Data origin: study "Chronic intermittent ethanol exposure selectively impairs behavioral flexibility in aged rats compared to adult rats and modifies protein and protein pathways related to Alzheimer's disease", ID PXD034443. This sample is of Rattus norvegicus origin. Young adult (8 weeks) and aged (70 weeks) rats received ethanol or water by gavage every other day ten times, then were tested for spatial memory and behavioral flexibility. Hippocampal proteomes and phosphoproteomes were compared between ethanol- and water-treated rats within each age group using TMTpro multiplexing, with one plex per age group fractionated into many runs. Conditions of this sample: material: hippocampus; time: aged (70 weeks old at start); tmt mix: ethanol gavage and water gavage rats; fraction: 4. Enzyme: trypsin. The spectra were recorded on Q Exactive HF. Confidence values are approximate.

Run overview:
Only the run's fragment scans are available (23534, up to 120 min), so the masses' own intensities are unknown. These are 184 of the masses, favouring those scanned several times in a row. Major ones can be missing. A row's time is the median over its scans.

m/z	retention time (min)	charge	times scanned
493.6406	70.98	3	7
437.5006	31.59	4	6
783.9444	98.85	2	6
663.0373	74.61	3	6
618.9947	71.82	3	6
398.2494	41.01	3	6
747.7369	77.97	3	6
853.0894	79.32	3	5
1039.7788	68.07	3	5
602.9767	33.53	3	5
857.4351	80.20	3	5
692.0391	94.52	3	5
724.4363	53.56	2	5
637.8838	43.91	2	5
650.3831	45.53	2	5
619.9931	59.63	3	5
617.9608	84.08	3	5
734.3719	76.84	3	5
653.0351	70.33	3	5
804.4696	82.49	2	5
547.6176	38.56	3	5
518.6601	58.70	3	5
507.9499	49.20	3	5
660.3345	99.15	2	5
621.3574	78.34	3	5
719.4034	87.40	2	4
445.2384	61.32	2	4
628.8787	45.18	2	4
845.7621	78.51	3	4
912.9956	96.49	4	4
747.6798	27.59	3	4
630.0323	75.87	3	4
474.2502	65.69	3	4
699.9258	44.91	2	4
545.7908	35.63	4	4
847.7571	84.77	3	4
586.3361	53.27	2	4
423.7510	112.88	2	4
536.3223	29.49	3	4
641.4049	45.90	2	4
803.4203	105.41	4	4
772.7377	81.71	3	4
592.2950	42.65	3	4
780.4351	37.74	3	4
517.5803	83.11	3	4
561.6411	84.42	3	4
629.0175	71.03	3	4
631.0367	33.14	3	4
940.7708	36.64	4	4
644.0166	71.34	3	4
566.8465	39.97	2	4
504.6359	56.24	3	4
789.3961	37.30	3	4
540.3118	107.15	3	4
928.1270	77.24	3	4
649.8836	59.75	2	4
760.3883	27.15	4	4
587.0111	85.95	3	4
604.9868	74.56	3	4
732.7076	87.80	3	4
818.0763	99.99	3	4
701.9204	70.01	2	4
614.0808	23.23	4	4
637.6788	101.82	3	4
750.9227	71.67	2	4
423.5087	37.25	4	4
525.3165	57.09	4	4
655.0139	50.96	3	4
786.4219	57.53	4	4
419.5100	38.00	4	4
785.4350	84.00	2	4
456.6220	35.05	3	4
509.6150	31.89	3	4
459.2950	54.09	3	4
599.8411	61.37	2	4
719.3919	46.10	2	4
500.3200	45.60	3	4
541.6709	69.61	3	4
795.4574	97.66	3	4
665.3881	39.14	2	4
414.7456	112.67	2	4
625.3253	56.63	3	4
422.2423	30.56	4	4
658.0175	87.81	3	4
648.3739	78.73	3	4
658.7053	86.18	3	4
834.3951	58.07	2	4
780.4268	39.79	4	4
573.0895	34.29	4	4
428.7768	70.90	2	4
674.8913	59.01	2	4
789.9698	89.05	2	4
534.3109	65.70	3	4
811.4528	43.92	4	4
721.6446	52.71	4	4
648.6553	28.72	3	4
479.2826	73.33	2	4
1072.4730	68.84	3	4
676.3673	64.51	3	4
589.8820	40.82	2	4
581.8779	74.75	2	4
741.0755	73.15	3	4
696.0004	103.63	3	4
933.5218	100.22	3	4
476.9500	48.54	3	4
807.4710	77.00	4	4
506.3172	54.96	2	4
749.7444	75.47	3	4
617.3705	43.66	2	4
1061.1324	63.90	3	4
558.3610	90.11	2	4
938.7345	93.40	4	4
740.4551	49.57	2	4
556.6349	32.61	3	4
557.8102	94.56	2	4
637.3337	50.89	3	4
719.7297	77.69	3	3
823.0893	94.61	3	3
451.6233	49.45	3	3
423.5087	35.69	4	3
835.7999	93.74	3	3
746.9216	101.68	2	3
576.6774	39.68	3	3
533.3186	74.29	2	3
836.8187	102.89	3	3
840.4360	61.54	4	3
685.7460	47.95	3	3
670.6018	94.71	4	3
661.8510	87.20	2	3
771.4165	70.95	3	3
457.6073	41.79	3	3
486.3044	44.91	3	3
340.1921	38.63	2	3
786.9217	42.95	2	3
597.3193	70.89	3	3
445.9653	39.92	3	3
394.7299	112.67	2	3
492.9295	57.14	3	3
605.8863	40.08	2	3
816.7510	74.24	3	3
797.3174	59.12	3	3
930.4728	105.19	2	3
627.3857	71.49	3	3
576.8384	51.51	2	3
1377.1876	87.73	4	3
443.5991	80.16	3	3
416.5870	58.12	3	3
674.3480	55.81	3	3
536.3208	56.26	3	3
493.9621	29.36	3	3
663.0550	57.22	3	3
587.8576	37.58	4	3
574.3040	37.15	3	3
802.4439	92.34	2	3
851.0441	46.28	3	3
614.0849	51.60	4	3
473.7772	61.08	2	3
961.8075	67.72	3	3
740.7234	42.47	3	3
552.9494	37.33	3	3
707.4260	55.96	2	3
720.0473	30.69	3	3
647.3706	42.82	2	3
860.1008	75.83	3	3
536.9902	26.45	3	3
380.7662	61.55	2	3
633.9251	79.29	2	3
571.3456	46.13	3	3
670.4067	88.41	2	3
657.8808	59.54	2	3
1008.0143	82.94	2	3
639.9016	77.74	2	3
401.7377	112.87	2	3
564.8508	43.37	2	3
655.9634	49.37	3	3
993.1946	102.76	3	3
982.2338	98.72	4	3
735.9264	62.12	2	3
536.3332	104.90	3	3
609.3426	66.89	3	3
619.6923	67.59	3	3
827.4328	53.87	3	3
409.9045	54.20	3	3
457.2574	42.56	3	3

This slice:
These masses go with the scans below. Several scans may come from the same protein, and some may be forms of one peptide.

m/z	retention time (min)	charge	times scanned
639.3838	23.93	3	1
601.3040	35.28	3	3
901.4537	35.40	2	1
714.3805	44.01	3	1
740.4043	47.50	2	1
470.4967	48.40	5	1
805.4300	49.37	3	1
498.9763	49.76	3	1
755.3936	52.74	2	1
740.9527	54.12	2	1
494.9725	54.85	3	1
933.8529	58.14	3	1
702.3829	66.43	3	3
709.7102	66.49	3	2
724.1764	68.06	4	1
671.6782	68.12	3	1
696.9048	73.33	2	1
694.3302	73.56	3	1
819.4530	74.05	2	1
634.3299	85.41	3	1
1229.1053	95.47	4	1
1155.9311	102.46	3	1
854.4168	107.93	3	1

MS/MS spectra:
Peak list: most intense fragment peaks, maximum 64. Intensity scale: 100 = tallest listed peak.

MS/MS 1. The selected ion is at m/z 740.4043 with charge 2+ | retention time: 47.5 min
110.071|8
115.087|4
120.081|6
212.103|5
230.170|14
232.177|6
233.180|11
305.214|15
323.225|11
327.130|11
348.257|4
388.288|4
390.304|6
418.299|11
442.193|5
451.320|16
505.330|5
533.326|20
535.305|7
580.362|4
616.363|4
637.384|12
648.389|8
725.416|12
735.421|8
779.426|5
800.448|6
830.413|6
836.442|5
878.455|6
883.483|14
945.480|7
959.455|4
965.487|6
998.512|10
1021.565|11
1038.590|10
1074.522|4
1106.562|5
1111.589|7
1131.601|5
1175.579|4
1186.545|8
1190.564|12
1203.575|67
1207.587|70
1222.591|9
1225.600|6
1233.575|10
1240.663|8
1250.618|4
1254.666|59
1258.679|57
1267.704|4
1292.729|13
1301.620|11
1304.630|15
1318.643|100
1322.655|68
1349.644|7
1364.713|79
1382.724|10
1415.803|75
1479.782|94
Peak identities: b2 at 533.33; y1 at 451.32; tag ion at 305.21; y5-CH4SO at 883.48; y3 at 637.38; b1 at 418.30; y6-CH4SO at 998.51; b6-CH4SO at 965.49; y4 at 800.45; a1 at 390.30; b4-CH4SO at 779.43; a2 at 505.33; b5-CH4SO at 836.44; b3-CH4SO at 616.36; y2 at 580.36
Putative peptide: [TMTpro]-LDM[Oxidation]YGEK[TMTpro] (90%)

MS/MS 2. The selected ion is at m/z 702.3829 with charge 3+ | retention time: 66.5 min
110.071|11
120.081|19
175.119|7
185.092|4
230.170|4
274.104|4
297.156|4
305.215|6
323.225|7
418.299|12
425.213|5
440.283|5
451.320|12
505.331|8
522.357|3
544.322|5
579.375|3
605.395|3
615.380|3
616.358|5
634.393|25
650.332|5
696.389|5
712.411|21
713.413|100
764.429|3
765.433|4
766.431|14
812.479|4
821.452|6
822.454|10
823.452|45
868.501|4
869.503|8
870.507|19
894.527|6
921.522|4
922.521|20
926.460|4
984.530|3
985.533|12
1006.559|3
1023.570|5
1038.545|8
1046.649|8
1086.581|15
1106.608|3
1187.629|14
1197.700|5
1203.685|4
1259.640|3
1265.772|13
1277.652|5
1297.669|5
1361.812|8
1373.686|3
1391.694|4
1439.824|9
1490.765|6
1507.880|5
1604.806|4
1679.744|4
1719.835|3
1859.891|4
Peak identities: y6 at 712.41; b1 at 418.30; b2 at 505.33; y1 at 175.12; b5 at 821.45; tag ion at 305.22; b3-NH3 at 616.36; y4 at 544.32; y8 at 868.50; a3 at 605.40; b4 at 764.43; b3-H2O at 615.38
Putative peptide: [TMTpro]-LSQMGVTTDGVPAQQLR (99%)

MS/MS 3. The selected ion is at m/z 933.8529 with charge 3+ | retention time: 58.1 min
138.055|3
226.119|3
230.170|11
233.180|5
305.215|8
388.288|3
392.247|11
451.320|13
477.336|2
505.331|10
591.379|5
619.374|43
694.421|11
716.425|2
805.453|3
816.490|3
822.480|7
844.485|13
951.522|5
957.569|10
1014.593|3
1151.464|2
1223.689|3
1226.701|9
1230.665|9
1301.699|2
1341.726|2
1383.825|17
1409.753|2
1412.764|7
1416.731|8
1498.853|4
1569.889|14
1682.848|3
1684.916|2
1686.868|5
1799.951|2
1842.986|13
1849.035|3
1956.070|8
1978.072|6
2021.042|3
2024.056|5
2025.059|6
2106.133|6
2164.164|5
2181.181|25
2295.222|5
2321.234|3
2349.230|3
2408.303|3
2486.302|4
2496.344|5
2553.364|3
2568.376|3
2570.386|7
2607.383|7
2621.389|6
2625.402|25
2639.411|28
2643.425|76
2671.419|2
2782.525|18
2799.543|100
Peak identities: no assignments
Putative peptide: unassigned

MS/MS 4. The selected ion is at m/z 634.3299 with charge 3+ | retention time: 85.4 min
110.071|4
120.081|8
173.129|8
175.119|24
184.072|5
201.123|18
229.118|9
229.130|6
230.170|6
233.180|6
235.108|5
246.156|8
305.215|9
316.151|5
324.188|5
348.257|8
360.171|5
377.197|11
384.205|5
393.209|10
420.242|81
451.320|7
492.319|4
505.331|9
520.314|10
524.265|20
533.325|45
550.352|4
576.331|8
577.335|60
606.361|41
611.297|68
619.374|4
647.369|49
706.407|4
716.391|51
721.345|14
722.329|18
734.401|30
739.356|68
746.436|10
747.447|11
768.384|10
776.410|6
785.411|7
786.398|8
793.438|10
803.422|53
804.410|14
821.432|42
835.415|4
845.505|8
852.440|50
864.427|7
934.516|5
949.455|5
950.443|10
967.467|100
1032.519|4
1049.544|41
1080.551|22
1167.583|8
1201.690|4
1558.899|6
Peak identities: y8 at 967.47; b1 at 420.24; y6 at 739.36; y5 at 611.30; b5-H2O at 803.42; b4-H2O at 716.39; y7 at 852.44; b3 at 647.37; b2 at 533.33; b5 at 821.43; b7 at 1049.54; b4 at 734.40; y1 at 175.12; y9 at 1080.55; y4 at 524.27; y6-NH3 at 722.33; internal-SI at 201.12; b5-NH3 at 804.41; y6-H2O at 721.35; y3 at 377.20; y8-NH3 at 950.44; a5 at 793.44; a2 at 505.33; tag ion at 305.22; internal-ID at 229.12; internal-SI-CO at 173.13; imm. F at 120.08; y10 at 1167.58; y2 at 246.16; y2-NH3 at 229.13; y3-NH3 at 360.17; internal-SID at 316.15; y8-H2O at 949.46; internal-SF at 235.11; b6 at 934.52; a4 at 706.41; b7-NH3 at 1032.52; y7-NH3 at 835.42; a3 at 619.37
Putative peptide: [TMTpro]-DLNSSIDLQSFMAR (99%)

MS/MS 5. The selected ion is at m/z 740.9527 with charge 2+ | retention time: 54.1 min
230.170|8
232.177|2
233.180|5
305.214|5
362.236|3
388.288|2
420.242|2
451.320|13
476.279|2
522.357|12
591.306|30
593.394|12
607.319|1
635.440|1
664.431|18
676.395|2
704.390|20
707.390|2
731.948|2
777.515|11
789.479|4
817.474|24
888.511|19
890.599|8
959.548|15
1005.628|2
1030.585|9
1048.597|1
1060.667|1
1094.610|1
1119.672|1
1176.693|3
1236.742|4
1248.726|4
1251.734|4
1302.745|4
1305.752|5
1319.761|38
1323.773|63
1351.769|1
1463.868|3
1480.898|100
Peak identities: prec at 1480.90; b3 at 591.31; b5 at 817.47; b4 at 704.39; b6 at 888.51; y4 at 664.43; b7 at 959.55; y1 at 451.32; y2 at 522.36; y3 at 593.39; y5 at 777.52; b8 at 1030.59; y6 at 890.60; tag ion at 305.21; a5 at 789.48; b1 at 362.24; b2 at 476.28; prec-H2O²⁺ at 731.95; a4 at 676.40; y7 at 1005.63; y8 at 1119.67
Putative peptide: [TMTpro]-GNDIIAAAK[TMTpro] (99%)

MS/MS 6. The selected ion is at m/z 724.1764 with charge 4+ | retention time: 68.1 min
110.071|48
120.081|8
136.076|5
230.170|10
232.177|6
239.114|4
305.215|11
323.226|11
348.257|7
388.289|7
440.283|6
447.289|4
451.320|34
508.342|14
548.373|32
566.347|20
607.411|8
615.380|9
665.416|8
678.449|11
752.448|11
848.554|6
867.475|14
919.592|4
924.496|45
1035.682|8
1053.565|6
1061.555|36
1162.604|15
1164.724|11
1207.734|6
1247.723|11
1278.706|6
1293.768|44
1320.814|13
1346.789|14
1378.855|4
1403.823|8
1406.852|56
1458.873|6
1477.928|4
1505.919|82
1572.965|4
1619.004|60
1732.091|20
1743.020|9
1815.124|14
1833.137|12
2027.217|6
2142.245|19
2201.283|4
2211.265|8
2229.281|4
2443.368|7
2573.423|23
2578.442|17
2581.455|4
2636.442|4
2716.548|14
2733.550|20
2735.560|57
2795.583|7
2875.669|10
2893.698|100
Peak identities: prec at 2893.70; b8 at 1505.92; b9 at 1619.00; b7 at 1406.85; imm. H at 110.07; y6 at 924.50; b6 at 1293.77; y7 at 1061.56; y1 at 451.32; y2 at 566.35; b10 at 1732.09; b14 at 2142.25; y8 at 1162.60; b11-H2O at 1815.12; y5 at 867.48; b11 at 1833.14; b5 at 1164.72; y4 at 752.45; tag ion at 305.22; b15-H2O at 2211.27; b4 at 1035.68; y3 at 665.42; b17 at 2443.37; b13 at 2027.22; a7 at 1378.86; b15 at 2229.28; a15 at 2201.28; internal-TH at 239.11; a8 at 1477.93
Putative peptide: [TMTpro]-GLQK[TMTpro]EEIVLLTHGDSVDK[TMTpro] (99%)

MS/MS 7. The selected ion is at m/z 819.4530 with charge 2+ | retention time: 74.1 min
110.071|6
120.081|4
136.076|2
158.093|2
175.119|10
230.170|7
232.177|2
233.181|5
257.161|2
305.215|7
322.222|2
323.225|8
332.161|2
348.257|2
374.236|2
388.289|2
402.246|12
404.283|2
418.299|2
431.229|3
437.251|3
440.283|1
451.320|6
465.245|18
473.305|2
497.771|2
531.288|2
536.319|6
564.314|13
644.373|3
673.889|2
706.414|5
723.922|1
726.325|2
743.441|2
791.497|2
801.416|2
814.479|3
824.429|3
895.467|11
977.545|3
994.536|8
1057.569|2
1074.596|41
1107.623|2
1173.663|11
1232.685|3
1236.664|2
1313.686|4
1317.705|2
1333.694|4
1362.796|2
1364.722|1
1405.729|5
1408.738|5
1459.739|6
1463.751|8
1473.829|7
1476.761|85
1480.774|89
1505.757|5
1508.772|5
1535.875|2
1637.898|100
Peak identities: prec at 1637.90; y10 at 1074.60; b1 at 465.25; b2 at 564.31; y4 at 402.25; b5 at 895.47; y11 at 1173.66; y1 at 175.12; b6 at 994.54; tag ion at 305.22; a2 at 536.32; b4 at 824.43; y8 at 814.48; a1 at 437.25; y9 at 977.55; internal-VPYA at 431.23; y6 at 644.37; b7 at 1107.62; b8 at 1236.66; imm. Y at 136.08; internal-PYA at 332.16; y10-NH3 at 1057.57; y7 at 743.44; y1-NH3 at 158.09; y5 at 531.29; y2-NH3 at 257.16; b10 at 1364.72
Putative peptide: [TMTpro]-C[Carbamidomethyl]VPYAVIEGAVR (99%)

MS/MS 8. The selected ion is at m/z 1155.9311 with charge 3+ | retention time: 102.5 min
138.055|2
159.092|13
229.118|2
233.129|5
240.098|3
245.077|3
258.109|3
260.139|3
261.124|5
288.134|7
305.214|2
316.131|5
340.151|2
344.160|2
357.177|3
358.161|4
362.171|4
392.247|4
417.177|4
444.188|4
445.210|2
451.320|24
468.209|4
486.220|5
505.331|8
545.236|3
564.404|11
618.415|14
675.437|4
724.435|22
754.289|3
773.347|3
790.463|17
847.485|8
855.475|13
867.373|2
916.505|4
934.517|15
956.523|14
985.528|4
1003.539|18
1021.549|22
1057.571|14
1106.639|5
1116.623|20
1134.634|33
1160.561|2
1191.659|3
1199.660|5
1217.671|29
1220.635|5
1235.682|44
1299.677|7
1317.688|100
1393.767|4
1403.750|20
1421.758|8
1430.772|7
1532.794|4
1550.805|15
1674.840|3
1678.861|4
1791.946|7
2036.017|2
Peak identities: y8 at 1317.69; b10 at 1235.68; b9 at 1134.63; b10-H2O at 1217.67; y1 at 451.32; y3 at 724.44; b8 at 1021.55; b11-H2O at 1403.75; b9-H2O at 1116.62; b8-H2O at 1003.54; b5 at 790.46; b12 at 1550.81; b7 at 934.52; b3 at 618.42; y5 at 956.52; y6 at 1057.57; imm. W at 159.09; y4 at 855.48; y2 at 564.40; b11 at 1421.76; b6 at 847.49; b2 at 505.33; b14 at 1791.95; internal-TW at 288.13; y8-H2O at 1299.68; y9 at 1430.77; a9 at 1106.64; y7 at 1220.64; internal-PY-CO at 233.13; internal-PY at 261.12; internal-WE at 316.13; internal-EQLD at 486.22; b13 at 1678.86; b1 at 392.25; b4 at 675.44; internal-PYT at 362.17; b12-H2O at 1532.79; internal-WEQ at 444.19; a11 at 1393.77; internal-TWE at 417.18; b7-H2O at 916.51; internal-LDE at 358.16; internal-DE at 245.08; internal-QLD at 357.18; internal-TWEQ at 545.24; internal-EQ-H2O at 240.10; internal-EQ at 258.11; y11 at 1674.84; internal-TW-CO at 260.14; internal-PYTTMC[Carbamidomethyl] at 754.29; b16 at 2036.02; internal-LDE-H2O at 340.15; tag ion at 305.21; internal-LD at 229.12; internal-PYT-H2O at 344.16
Putative peptide: [TMTpro]-SILGDGSSITWEQLDEIPYTTMC[Carbamidomethyl]IK[TMTpro] (99%)

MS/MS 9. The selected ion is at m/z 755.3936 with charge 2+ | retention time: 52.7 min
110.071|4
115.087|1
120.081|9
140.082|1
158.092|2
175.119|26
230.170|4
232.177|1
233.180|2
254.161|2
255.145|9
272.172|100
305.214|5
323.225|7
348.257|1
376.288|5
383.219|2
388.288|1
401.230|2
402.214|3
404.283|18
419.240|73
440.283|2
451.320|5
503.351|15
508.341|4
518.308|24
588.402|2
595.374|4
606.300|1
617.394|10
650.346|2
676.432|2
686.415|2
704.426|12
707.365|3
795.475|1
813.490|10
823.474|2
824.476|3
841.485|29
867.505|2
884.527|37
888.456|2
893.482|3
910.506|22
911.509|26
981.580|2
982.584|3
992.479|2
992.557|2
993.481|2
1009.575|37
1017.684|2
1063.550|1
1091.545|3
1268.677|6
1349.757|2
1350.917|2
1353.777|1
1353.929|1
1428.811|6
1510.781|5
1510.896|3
Peak identities: y2 at 272.17; y3 at 419.24; b5 at 841.49; y1 at 175.12; y4 at 518.31; b1 at 404.28; b2 at 503.35; b4 at 704.43; a5 at 813.49; b3 at 617.39; imm. F at 120.08; y2-NH3 at 255.15; tag ion at 305.21; a1 at 376.29; imm. H at 110.07; y3-NH3 at 402.21; b7 at 1091.55; y2-H2O at 254.16; b6 13C at 993.48; b5-H2O at 823.47; y3-H2O at 401.23; b6 at 992.48; a4 at 676.43; b4-H2O at 686.42; y1-NH3 at 158.09; a7 at 1063.55
Putative peptide: [TMTpro]-VVNSHC[Trioxidation]VFPR (90%)

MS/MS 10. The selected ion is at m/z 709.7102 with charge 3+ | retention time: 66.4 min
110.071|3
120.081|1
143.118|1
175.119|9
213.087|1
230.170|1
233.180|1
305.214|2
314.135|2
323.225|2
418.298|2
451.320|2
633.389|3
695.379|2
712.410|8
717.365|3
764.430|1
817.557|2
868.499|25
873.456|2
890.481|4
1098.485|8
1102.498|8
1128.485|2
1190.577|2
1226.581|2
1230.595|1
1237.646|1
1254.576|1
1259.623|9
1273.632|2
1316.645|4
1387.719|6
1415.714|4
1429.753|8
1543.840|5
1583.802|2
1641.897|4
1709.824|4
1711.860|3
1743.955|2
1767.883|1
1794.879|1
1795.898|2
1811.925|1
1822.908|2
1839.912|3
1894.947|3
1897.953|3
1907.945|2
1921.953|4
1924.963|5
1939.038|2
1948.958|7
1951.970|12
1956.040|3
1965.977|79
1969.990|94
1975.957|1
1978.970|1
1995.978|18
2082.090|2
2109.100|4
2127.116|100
Against scan 2, the neutral mass is about 21.98 Da heavier. The peaks in common include scan 2's b1, b4, y1, y6 and y8.
Peak identities: prec at 2127.12; y8 at 868.50; y1 at 175.12; b9 at 1259.62; y6 at 712.41; a11 at 1387.72; b11 at 1415.71; b10 at 1316.65; y16 at 1709.82; b15 at 1839.91; b14 at 1711.86; b3 at 633.39; y6-NH3 at 695.38; y11-NH3 at 1190.58; b13 at 1583.80; b15-NH3 at 1822.91; tag ion at 305.21; b1 at 418.30; a15 at 1811.93; b4 at 764.43
Putative peptide: [TMTpro]-LSQMGVTTDGVPAQQLR, carrying a sodium ion in place of a proton (+21.982 Da) at an undetermined site (90%)

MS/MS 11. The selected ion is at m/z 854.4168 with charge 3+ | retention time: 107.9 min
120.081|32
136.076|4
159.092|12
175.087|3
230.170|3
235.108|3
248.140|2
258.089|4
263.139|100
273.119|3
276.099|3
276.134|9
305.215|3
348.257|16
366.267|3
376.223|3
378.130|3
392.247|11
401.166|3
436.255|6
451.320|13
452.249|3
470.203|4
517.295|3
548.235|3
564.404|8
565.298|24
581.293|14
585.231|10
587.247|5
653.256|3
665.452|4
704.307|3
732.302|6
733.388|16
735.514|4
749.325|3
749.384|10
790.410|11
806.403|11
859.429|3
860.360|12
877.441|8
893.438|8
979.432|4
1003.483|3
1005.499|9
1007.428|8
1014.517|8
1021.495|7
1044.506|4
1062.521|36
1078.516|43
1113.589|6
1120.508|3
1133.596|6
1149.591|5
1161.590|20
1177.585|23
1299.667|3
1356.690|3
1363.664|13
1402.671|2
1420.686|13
Peak identities: y2 at 263.14; b8 at 1062.52; imm. F at 120.08; b2 at 565.30; b9 at 1161.59; b4 at 733.39; b11 at 1420.69; b10 at 1363.66; imm. W at 159.09; b5 at 790.41; internal-FQ at 276.13; b7 at 1005.50; b6 at 877.44; a9 at 1133.60; b1 at 436.26; b8-H2O at 1044.51; internal-GSQ at 273.12; internal-DDF at 378.13; b6-H2O at 859.43; y3 at 376.22; tag ion at 305.22; internal-GLDD at 401.17; internal-FQ-CO at 248.14; b11-H2O at 1402.67
Putative peptide: [TMTpro]-MEPAGSQGVW[Oxidation]GLDDFQFLPF (90%) or [TMTpro]-M[Oxidation]EPAGSQGVWGLDDFQFLPF (5%)
Same sequence; the site is what is uncertain.

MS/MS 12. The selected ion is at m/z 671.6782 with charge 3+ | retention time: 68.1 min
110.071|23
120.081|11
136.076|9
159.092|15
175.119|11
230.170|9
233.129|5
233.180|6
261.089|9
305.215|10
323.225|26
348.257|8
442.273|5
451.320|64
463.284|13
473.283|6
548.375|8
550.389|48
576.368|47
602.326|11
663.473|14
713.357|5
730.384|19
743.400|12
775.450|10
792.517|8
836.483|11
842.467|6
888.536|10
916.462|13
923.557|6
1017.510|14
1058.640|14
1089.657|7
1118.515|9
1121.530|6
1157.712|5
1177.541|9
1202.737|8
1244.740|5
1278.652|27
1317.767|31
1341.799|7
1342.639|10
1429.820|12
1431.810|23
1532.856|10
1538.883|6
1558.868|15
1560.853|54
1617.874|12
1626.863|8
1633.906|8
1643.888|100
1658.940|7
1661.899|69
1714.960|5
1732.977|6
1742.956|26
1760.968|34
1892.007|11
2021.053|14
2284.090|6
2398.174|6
Peak identities: b3 at 576.37; y6 at 730.38; imm. W at 159.09; y8 at 1017.51; y7 at 916.46; b2 at 463.28; b5 at 836.48; y1 at 175.12; y5 at 602.33; tag ion at 305.22; imm. Y at 136.08; y9 at 1177.54; a3 at 548.38; y4 at 473.28; y6-NH3 at 713.36
Putative peptide: [TMTpro]-SALPYC[Carbamidomethyl]TWQEVQAR (99%)

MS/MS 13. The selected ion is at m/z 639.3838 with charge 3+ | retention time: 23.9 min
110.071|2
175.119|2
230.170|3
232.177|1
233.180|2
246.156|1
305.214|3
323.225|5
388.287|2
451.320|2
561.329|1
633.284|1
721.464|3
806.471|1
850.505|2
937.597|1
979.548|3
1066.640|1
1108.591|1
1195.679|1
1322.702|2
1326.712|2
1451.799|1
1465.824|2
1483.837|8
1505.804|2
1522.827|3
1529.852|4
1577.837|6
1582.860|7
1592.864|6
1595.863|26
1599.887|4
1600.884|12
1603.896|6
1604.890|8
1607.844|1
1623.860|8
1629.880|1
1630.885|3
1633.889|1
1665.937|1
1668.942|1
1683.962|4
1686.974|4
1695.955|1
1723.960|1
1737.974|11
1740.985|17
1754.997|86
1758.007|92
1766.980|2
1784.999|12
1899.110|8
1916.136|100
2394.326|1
Peak identities: prec at 1916.14; y3 at 721.46; tag ion at 305.21; y5 at 979.55; y1 at 451.32; y4 at 850.51; b7 at 1465.82; b5 at 1195.68; b4 at 1066.64; y6 at 1108.59; b3 at 937.60
Putative peptide: [TMTpro]-AK[TMTpro]EEENRK[TMTpro] (90%)

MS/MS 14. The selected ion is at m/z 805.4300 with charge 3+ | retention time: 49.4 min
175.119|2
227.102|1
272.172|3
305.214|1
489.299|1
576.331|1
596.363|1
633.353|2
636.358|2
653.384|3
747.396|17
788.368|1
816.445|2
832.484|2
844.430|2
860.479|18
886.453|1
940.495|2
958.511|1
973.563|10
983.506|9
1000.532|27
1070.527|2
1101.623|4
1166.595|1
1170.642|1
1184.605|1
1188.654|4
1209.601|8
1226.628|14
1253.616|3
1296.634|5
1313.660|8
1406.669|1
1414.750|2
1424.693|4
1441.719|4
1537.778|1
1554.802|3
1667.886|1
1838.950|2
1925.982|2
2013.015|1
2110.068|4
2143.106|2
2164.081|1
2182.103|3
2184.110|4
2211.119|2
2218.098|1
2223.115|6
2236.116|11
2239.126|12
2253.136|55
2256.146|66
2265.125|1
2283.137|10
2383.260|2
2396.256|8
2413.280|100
Peak identities: y9 at 1000.53; b6 at 860.48; b5 at 747.40; y11 at 1226.63; b7 at 973.56; y9-NH3 at 983.51; y12 at 1313.66; y11-NH3 at 1209.60; y12-NH3 at 1296.63; y13-NH3 at 1424.69; y13 at 1441.72; b9 at 1188.65; b8 at 1101.62; y2 at 272.17; y6 at 653.38; y14 at 1554.80; y1 at 175.12; a6 at 832.48; b11 at 1414.75; b4 at 633.35; y6-NH3 at 636.36; y7 at 816.45; b18 at 2143.11; y17 at 1838.95; y18 at 1925.98; b2 at 489.30; y5 at 596.36; tag ion at 305.21; b3 at 576.33; y8-NH3 at 886.45; y19 at 2013.02; y14-NH3 at 1537.78; y15 at 1667.89; b9-H2O at 1170.64
Putative peptide: [TMTpro]-PSSGNLLQSPEPSYGPARPR (99%)

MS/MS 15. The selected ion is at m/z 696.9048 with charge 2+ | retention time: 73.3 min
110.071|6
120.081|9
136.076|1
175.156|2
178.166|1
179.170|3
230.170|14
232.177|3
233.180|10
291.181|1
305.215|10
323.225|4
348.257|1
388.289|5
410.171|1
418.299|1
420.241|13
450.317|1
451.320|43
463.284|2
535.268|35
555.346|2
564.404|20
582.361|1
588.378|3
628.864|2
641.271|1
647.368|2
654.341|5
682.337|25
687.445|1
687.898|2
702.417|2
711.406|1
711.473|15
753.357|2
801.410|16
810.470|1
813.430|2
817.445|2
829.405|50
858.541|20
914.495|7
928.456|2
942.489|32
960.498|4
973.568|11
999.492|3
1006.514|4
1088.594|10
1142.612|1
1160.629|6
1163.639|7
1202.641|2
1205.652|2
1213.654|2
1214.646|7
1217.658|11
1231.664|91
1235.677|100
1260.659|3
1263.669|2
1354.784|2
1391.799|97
Peak identities: no assignments
Putative peptide: none found

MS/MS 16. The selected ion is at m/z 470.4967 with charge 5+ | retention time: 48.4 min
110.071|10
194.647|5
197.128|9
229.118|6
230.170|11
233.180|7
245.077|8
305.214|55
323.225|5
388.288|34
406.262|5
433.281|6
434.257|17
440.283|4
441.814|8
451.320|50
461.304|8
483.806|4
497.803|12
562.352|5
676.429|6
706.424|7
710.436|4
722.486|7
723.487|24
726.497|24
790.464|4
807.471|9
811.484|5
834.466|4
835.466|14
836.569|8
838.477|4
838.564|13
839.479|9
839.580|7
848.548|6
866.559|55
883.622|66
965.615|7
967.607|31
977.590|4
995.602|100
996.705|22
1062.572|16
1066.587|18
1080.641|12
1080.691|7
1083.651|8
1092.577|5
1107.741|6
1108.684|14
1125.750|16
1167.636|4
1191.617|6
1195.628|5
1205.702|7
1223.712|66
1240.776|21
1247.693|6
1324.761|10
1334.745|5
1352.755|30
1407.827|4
Peak identities: b3 at 995.60; y2 at 883.62; b5 at 1223.71; tag ion at 305.21; b2 at 866.56; y1 at 451.32; a3 at 967.61; b6 at 1352.76; y3 at 996.71; y5 at 1240.78; b1 at 434.26; y4 at 1125.75; b4 at 1108.68; a2 at 838.56; a6 at 1324.76; internal-DE at 245.08; a4 at 1080.69; b5-H2O at 1205.70; y4-H2O at 1107.74; b2-H2O at 848.55; internal-LD at 229.12; b6-H2O at 1334.75; internal-K[TMTpro]E at 562.35; a1 at 406.26; b3-H2O at 977.59; internal-K[TMTpro]ELD at 790.46
Putative peptide: [TMTpro]-EK[TMTpro]ELDELK[TMTpro]K[TMTpro] (99%)

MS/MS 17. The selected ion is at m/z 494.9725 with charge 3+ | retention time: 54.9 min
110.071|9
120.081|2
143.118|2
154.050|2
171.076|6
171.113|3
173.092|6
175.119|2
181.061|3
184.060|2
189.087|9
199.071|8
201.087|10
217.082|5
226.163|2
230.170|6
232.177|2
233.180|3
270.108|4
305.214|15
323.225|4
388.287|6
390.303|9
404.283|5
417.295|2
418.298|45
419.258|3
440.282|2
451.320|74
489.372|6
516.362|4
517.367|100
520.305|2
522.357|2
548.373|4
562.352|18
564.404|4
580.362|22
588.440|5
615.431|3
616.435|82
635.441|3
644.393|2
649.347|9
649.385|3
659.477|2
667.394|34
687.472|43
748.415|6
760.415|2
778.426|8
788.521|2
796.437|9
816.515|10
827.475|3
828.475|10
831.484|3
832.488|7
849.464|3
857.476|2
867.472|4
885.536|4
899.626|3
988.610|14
Peak identities: b2 at 517.37; b3 at 616.44; y1 at 451.32; b1 at 418.30; b4 at 687.47; y3 at 667.39; y2 at 580.36; y2-H2O at 562.35; tag ion at 305.21; internal-AE at 201.09; b5 at 816.52; internal-ES-CO at 189.09; a1 at 390.30; y4 at 796.44; y4-H2O at 778.43; internal-ES-H2O at 199.07; internal-AE-CO at 173.09; a2 at 489.37; internal-ES at 217.08; a3 at 588.44; y5 at 867.47; b6-H2O at 885.54; y3-H2O at 649.39; internal-VA at 171.11; y5-H2O at 849.46; internal-VA-CO at 143.12; y1²⁺ at 226.16; a4 at 659.48; a5 at 788.52
Putative peptide: [TMTpro]-LVVAESEK[TMTpro] (99%)

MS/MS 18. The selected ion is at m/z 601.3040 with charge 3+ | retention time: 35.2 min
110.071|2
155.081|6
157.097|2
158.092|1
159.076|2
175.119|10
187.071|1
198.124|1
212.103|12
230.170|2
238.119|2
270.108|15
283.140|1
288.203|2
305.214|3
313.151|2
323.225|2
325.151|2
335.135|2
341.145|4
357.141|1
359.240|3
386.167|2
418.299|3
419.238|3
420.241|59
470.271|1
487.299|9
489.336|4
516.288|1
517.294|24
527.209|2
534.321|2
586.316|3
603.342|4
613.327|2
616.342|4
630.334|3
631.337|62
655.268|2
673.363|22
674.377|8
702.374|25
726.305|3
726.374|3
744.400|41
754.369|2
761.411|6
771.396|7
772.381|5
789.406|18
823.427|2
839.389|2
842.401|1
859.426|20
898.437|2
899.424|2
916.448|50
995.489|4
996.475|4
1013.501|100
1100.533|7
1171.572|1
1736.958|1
Peak identities: y10 at 1013.50; b3 at 631.34; b1 at 420.24; y9 at 916.45; y7 at 744.40; b4 at 702.37; b2 at 517.29; y6 at 673.36; y8 at 859.43; b5 at 789.41; internal-PGD at 270.11; internal-PN at 212.10; y1 at 175.12; y4 at 487.30; a4 at 674.38; b5-H2O at 771.40; y11 at 1100.53; a5 at 761.41; internal-PG at 155.08; b5-NH3 at 772.38; y10-H2O at 995.49; y10-NH3 at 996.48; internal-PGDA at 341.15; y5 at 616.34; a3 at 603.34; tag ion at 305.21; y3 at 359.24; y9-H2O at 898.44; b3-H2O at 613.33; internal-ASPG at 313.15; y2 at 288.20; internal-AGEQ at 386.17; internal-PGDAGE at 527.21; y9-NH3 at 899.42; internal-AS at 159.08; internal-PNA at 283.14; y1-NH3 at 158.09; y12 at 1171.57; y8-NH3 at 842.40; y4-NH3 at 470.27; internal-DA at 187.07; internal-SPGD at 357.14
Putative peptide: [TMTpro]-DPNASPGDAGEQAIR (99%)

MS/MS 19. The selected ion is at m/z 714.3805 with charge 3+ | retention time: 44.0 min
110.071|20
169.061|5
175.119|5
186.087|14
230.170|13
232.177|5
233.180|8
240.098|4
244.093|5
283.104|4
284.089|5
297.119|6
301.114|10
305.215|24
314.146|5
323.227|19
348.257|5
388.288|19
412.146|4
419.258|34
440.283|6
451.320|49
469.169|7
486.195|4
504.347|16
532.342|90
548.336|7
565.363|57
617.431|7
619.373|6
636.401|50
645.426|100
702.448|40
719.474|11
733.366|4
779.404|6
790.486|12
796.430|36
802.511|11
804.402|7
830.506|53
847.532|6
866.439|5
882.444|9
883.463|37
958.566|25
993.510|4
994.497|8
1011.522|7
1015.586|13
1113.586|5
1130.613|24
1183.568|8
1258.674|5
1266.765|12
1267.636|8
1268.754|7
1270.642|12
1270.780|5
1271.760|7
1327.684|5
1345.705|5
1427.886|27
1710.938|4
Peak identities: b3 at 645.43; b2 at 532.34; y2 at 565.36; b5 at 830.51; y3 at 636.40; y1 at 451.32; b4 at 702.45; y5 at 883.46; y4 at 796.43; b1 at 419.26; b6 at 958.57; tag ion at 305.22; b8 at 1130.61; a2 at 504.35; internal-GQ at 186.09; b7 at 1015.59; a5 at 802.51; internal-QGD at 301.11; y8 at 1183.57; y6-NH3 at 994.50; a3 at 617.43; y2-NH3 at 548.34; y6 at 1011.52; y4-NH3 at 779.40; y3-NH3 at 619.37; b10 at 1345.71; b10-H2O at 1327.68; b9 at 1258.67; y5-NH3 at 866.44; internal-DQ at 244.09; internal-GQQ at 314.15; b8-NH3 at 1113.59; y6-H2O at 993.51
Putative peptide: [TMTpro]-NIIGQQGDQSC[Carbamidomethyl]ANK[TMTpro] (99%)

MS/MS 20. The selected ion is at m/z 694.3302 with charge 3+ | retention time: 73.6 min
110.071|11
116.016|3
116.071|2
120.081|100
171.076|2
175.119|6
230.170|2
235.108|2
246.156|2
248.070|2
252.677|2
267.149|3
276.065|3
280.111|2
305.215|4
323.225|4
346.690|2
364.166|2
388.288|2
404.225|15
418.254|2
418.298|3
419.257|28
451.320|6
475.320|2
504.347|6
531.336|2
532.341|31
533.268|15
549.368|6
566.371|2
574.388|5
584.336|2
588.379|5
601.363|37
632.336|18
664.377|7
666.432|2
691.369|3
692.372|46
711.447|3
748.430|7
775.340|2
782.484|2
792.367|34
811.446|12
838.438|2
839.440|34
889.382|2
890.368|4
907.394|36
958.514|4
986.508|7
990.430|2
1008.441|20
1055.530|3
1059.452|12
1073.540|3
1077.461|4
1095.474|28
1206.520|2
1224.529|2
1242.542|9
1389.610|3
Peak identities: imm. F at 120.08; b3 at 692.37; y8 at 907.39; b4 at 839.44; y7 at 792.37; b2 at 532.34; b1 at 419.26; y10 at 1095.47; y9 at 1008.44; y6 at 632.34; y5 at 533.27; y4 at 404.23; a4 at 811.45; y11 at 1242.54; a3 at 664.38; b5 at 986.51; y1 at 175.12; a2 at 504.35; tag ion at 305.22; y10-H2O at 1077.46; y8-NH3 at 890.37; a5 at 958.51; b6-H2O at 1055.53; y12 at 1389.61; internal-N[Deamidated]C[Carbamidomethyl] at 276.07; b6 at 1073.54; y8-H2O at 889.38; y2 at 246.16; y11-H2O at 1224.53; internal-N[Deamidated]C[Carbamidomethyl]-CO at 248.07; internal-FS at 235.11; y7-NH3 at 775.34; y9-H2O at 990.43
Putative peptide: [TMTpro]-NIC[Carbamidomethyl]FFSTN[Deamidated]C[Carbamidomethyl]VEGTAR (99%)

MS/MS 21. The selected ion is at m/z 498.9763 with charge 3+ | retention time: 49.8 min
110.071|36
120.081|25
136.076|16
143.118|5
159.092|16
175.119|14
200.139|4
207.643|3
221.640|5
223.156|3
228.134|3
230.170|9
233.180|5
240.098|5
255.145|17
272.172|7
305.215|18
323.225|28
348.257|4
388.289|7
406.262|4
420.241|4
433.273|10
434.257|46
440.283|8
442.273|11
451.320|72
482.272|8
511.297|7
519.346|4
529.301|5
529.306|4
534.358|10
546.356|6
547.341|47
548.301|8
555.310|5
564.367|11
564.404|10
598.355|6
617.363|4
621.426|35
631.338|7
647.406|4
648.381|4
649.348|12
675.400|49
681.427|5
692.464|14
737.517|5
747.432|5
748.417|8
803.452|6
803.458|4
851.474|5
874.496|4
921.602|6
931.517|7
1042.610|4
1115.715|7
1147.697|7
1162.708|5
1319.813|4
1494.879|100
Peak identities: y1 at 451.32; b3 at 675.40; b2 at 547.34; b1 at 434.26; y3 at 621.43; tag ion at 305.22; y4 at 692.46; y2 at 564.40; b6 at 931.52; a2 at 519.35; b4 at 803.46; a3 at 647.41; b5 at 874.50; a1 at 406.26
Putative peptide: [TMTpro]-ELQQAGLK[TMTpro] (99%)

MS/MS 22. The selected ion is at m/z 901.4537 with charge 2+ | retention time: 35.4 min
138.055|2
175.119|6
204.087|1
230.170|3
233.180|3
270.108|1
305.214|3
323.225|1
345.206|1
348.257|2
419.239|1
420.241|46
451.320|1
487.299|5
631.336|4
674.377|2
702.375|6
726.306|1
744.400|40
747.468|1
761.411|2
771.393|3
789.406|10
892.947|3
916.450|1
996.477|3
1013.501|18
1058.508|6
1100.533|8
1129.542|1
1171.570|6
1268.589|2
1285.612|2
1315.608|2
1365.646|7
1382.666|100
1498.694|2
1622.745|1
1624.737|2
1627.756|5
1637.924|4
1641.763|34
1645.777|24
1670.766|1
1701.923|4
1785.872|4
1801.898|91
The same neutral mass as scan 18, at another charge and at about the same time. Shared peaks include scan 18's b5, y1, y4, y7, y9, y10, y11 and y12.
Peak identities: y14 at 1382.67; prec at 1801.90; b1 at 420.24; y7 at 744.40; y10 at 1013.50; b5 at 789.41; y11 at 1100.53; y14-NH3 at 1365.65; b8 at 1058.51; b4 at 702.38; y12 at 1171.57; y1 at 175.12; y4 at 487.30; b3 at 631.34; prec-NH3²⁺ at 892.95; tag ion at 305.21; b5-H2O at 771.39; y10-NH3 at 996.48; b11 at 1315.61; y13 at 1285.61; a5 at 761.41; y13-NH3 at 1268.59; a4 at 674.38; y9 at 916.45; b9 at 1129.54; internal-PGD at 270.11
Putative peptide: [TMTpro]-DPNASPGDAGEQAIR (99%)

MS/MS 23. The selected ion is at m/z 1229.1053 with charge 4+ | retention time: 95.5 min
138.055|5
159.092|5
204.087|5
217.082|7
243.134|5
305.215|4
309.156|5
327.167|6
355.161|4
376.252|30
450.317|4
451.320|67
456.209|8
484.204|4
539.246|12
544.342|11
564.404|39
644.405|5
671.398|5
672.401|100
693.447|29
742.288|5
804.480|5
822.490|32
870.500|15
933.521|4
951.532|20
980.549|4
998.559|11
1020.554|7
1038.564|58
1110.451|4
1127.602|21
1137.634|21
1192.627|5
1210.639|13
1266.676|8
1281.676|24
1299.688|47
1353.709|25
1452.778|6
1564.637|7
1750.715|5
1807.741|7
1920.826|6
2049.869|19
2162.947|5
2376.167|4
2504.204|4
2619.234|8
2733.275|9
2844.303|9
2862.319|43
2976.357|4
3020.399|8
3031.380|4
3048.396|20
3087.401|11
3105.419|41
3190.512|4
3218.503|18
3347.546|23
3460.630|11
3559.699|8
Peak identities: b4 at 672.40; y1 at 451.32; y6 at 1038.56; b10 at 1299.69; y2 at 564.40; y4 at 822.49; b1 at 376.25; y3 at 693.45; y9 at 1353.71; b10-H2O at 1281.68; y7 at 1137.63; b8 at 1127.60; y5 at 951.53; b6 at 870.50; b9-H2O at 1210.64; b3 at 544.34; b7 at 998.56; y8 at 1266.68; internal-PTQE at 456.21; y6-H2O at 1020.55; internal-SE at 217.08; y10 at 1452.78; internal-QPT at 327.17; y4-H2O at 804.48; internal-IE at 243.13; imm. W at 159.09; a4 at 644.41; internal-QPT-H2O at 309.16; internal-PQEEEE at 742.29; b7-H2O at 980.55; b19 at 2376.17; b24-H2O at 3031.38; tag ion at 305.22; internal-PQEE at 484.20; internal-PQE at 355.16; y5-H2O at 933.52
Putative peptide: [TMTpro]-APAQPTQETAPQEEEEVVHEDNEWGIELVSEVSEEELK[TMTpro] (90%)

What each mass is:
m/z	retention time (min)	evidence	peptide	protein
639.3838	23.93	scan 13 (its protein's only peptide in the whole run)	[TMTpro]-AK[TMTpro]EEENRK[TMTpro]	Ccdc92 (rests on one peptide)
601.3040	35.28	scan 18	[TMTpro]-DPNASPGDAGEQAIR	Vcl
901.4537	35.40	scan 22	[TMTpro]-DPNASPGDAGEQAIR	Vcl
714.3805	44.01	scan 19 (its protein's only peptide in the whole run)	[TMTpro]-NIIGQQGDQSC[Carbamidomethyl]ANK[TMTpro]	Rfc1 (rests on one peptide)
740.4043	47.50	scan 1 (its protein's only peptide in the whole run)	[TMTpro]-LDM[Oxidation]YGEK[TMTpro]	Ap3m1 (or a close relative) (rests on one peptide)
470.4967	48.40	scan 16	[TMTpro]-EK[TMTpro]ELDELK[TMTpro]K[TMTpro]	Atp1a2
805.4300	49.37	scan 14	[TMTpro]-PSSGNLLQSPEPSYGPARPR	Syngap1
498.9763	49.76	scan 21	[TMTpro]-ELQQAGLK[TMTpro]	Numa1
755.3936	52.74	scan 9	[TMTpro]-VVNSHC[Trioxidation]VFPR	Syngap1
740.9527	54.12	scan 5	[TMTpro]-GNDIIAAAK[TMTpro]	Vcl
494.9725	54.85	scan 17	[TMTpro]-LVVAESEK[TMTpro]	Numa1
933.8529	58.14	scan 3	unassigned	-
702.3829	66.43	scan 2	[TMTpro]-LSQMGVTTDGVPAQQLR	Syngap1
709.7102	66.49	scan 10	[TMTpro]-LSQMGVTTDGVPAQQLR with a sodium ion in place of a proton (+21.982 Da); the site is not settled	Syngap1
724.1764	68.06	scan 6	[TMTpro]-GLQK[TMTpro]EEIVLLTHGDSVDK[TMTpro]	Gmps
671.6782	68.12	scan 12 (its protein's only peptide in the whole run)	[TMTpro]-SALPYC[Carbamidomethyl]TWQEVQAR	Atg9a (rests on one peptide)
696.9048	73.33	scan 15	unassigned	-
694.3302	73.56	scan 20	[TMTpro]-NIC[Carbamidomethyl]FFSTN[Deamidated]C[Carbamidomethyl]VEGTAR	Atp1a2
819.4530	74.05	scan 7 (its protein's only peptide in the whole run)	[TMTpro]-C[Carbamidomethyl]VPYAVIEGAVR	Mul1 (rests on one peptide)
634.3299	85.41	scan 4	[TMTpro]-DLNSSIDLQSFMAR	Syngap1
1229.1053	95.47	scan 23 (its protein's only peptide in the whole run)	[TMTpro]-APAQPTQETAPQEEEEVVHEDNEWGIELVSEVSEEELK[TMTpro]	Uba5 (rests on one peptide)
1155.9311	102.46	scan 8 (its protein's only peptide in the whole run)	[TMTpro]-SILGDGSSITWEQLDEIPYTTMC[Carbamidomethyl]IK[TMTpro]	Cyp4x1 (rests on one peptide)
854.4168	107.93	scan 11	[TMTpro]-MEPAGSQGVW[Oxidation]GLDDFQFLPF (site uncertain)	Ptpa

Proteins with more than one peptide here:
- Scans 2, 4, 9, 10 and 14: 4 peptides of Ras/Rap GTPase-activating protein SynGAP (Syngap1, Q9QUH6). These scans cover residues 554-563, 762-775, 906-922 and 1086-1105 of its 1308 residues.
- Scans 5, 18 and 22: 2 peptides of Vinculin (Vcl, P85972). These scans cover residues 286-300 and 916-924 of its 1066 residues.
- Scans 16 and 20: 2 peptides of Sodium/potassium-transporting ATPase subunit alpha-2 (Atp1a2, P06686). These scans cover residues 27-35 and 239-253 of its 1020 residues.
- Scans 17 and 21: 2 peptides of Nuclear mitotic apparatus protein 1 (Numa1, F1LW91). These scans cover residues 1248-1255 and 1652-1659 of its 2106 residues.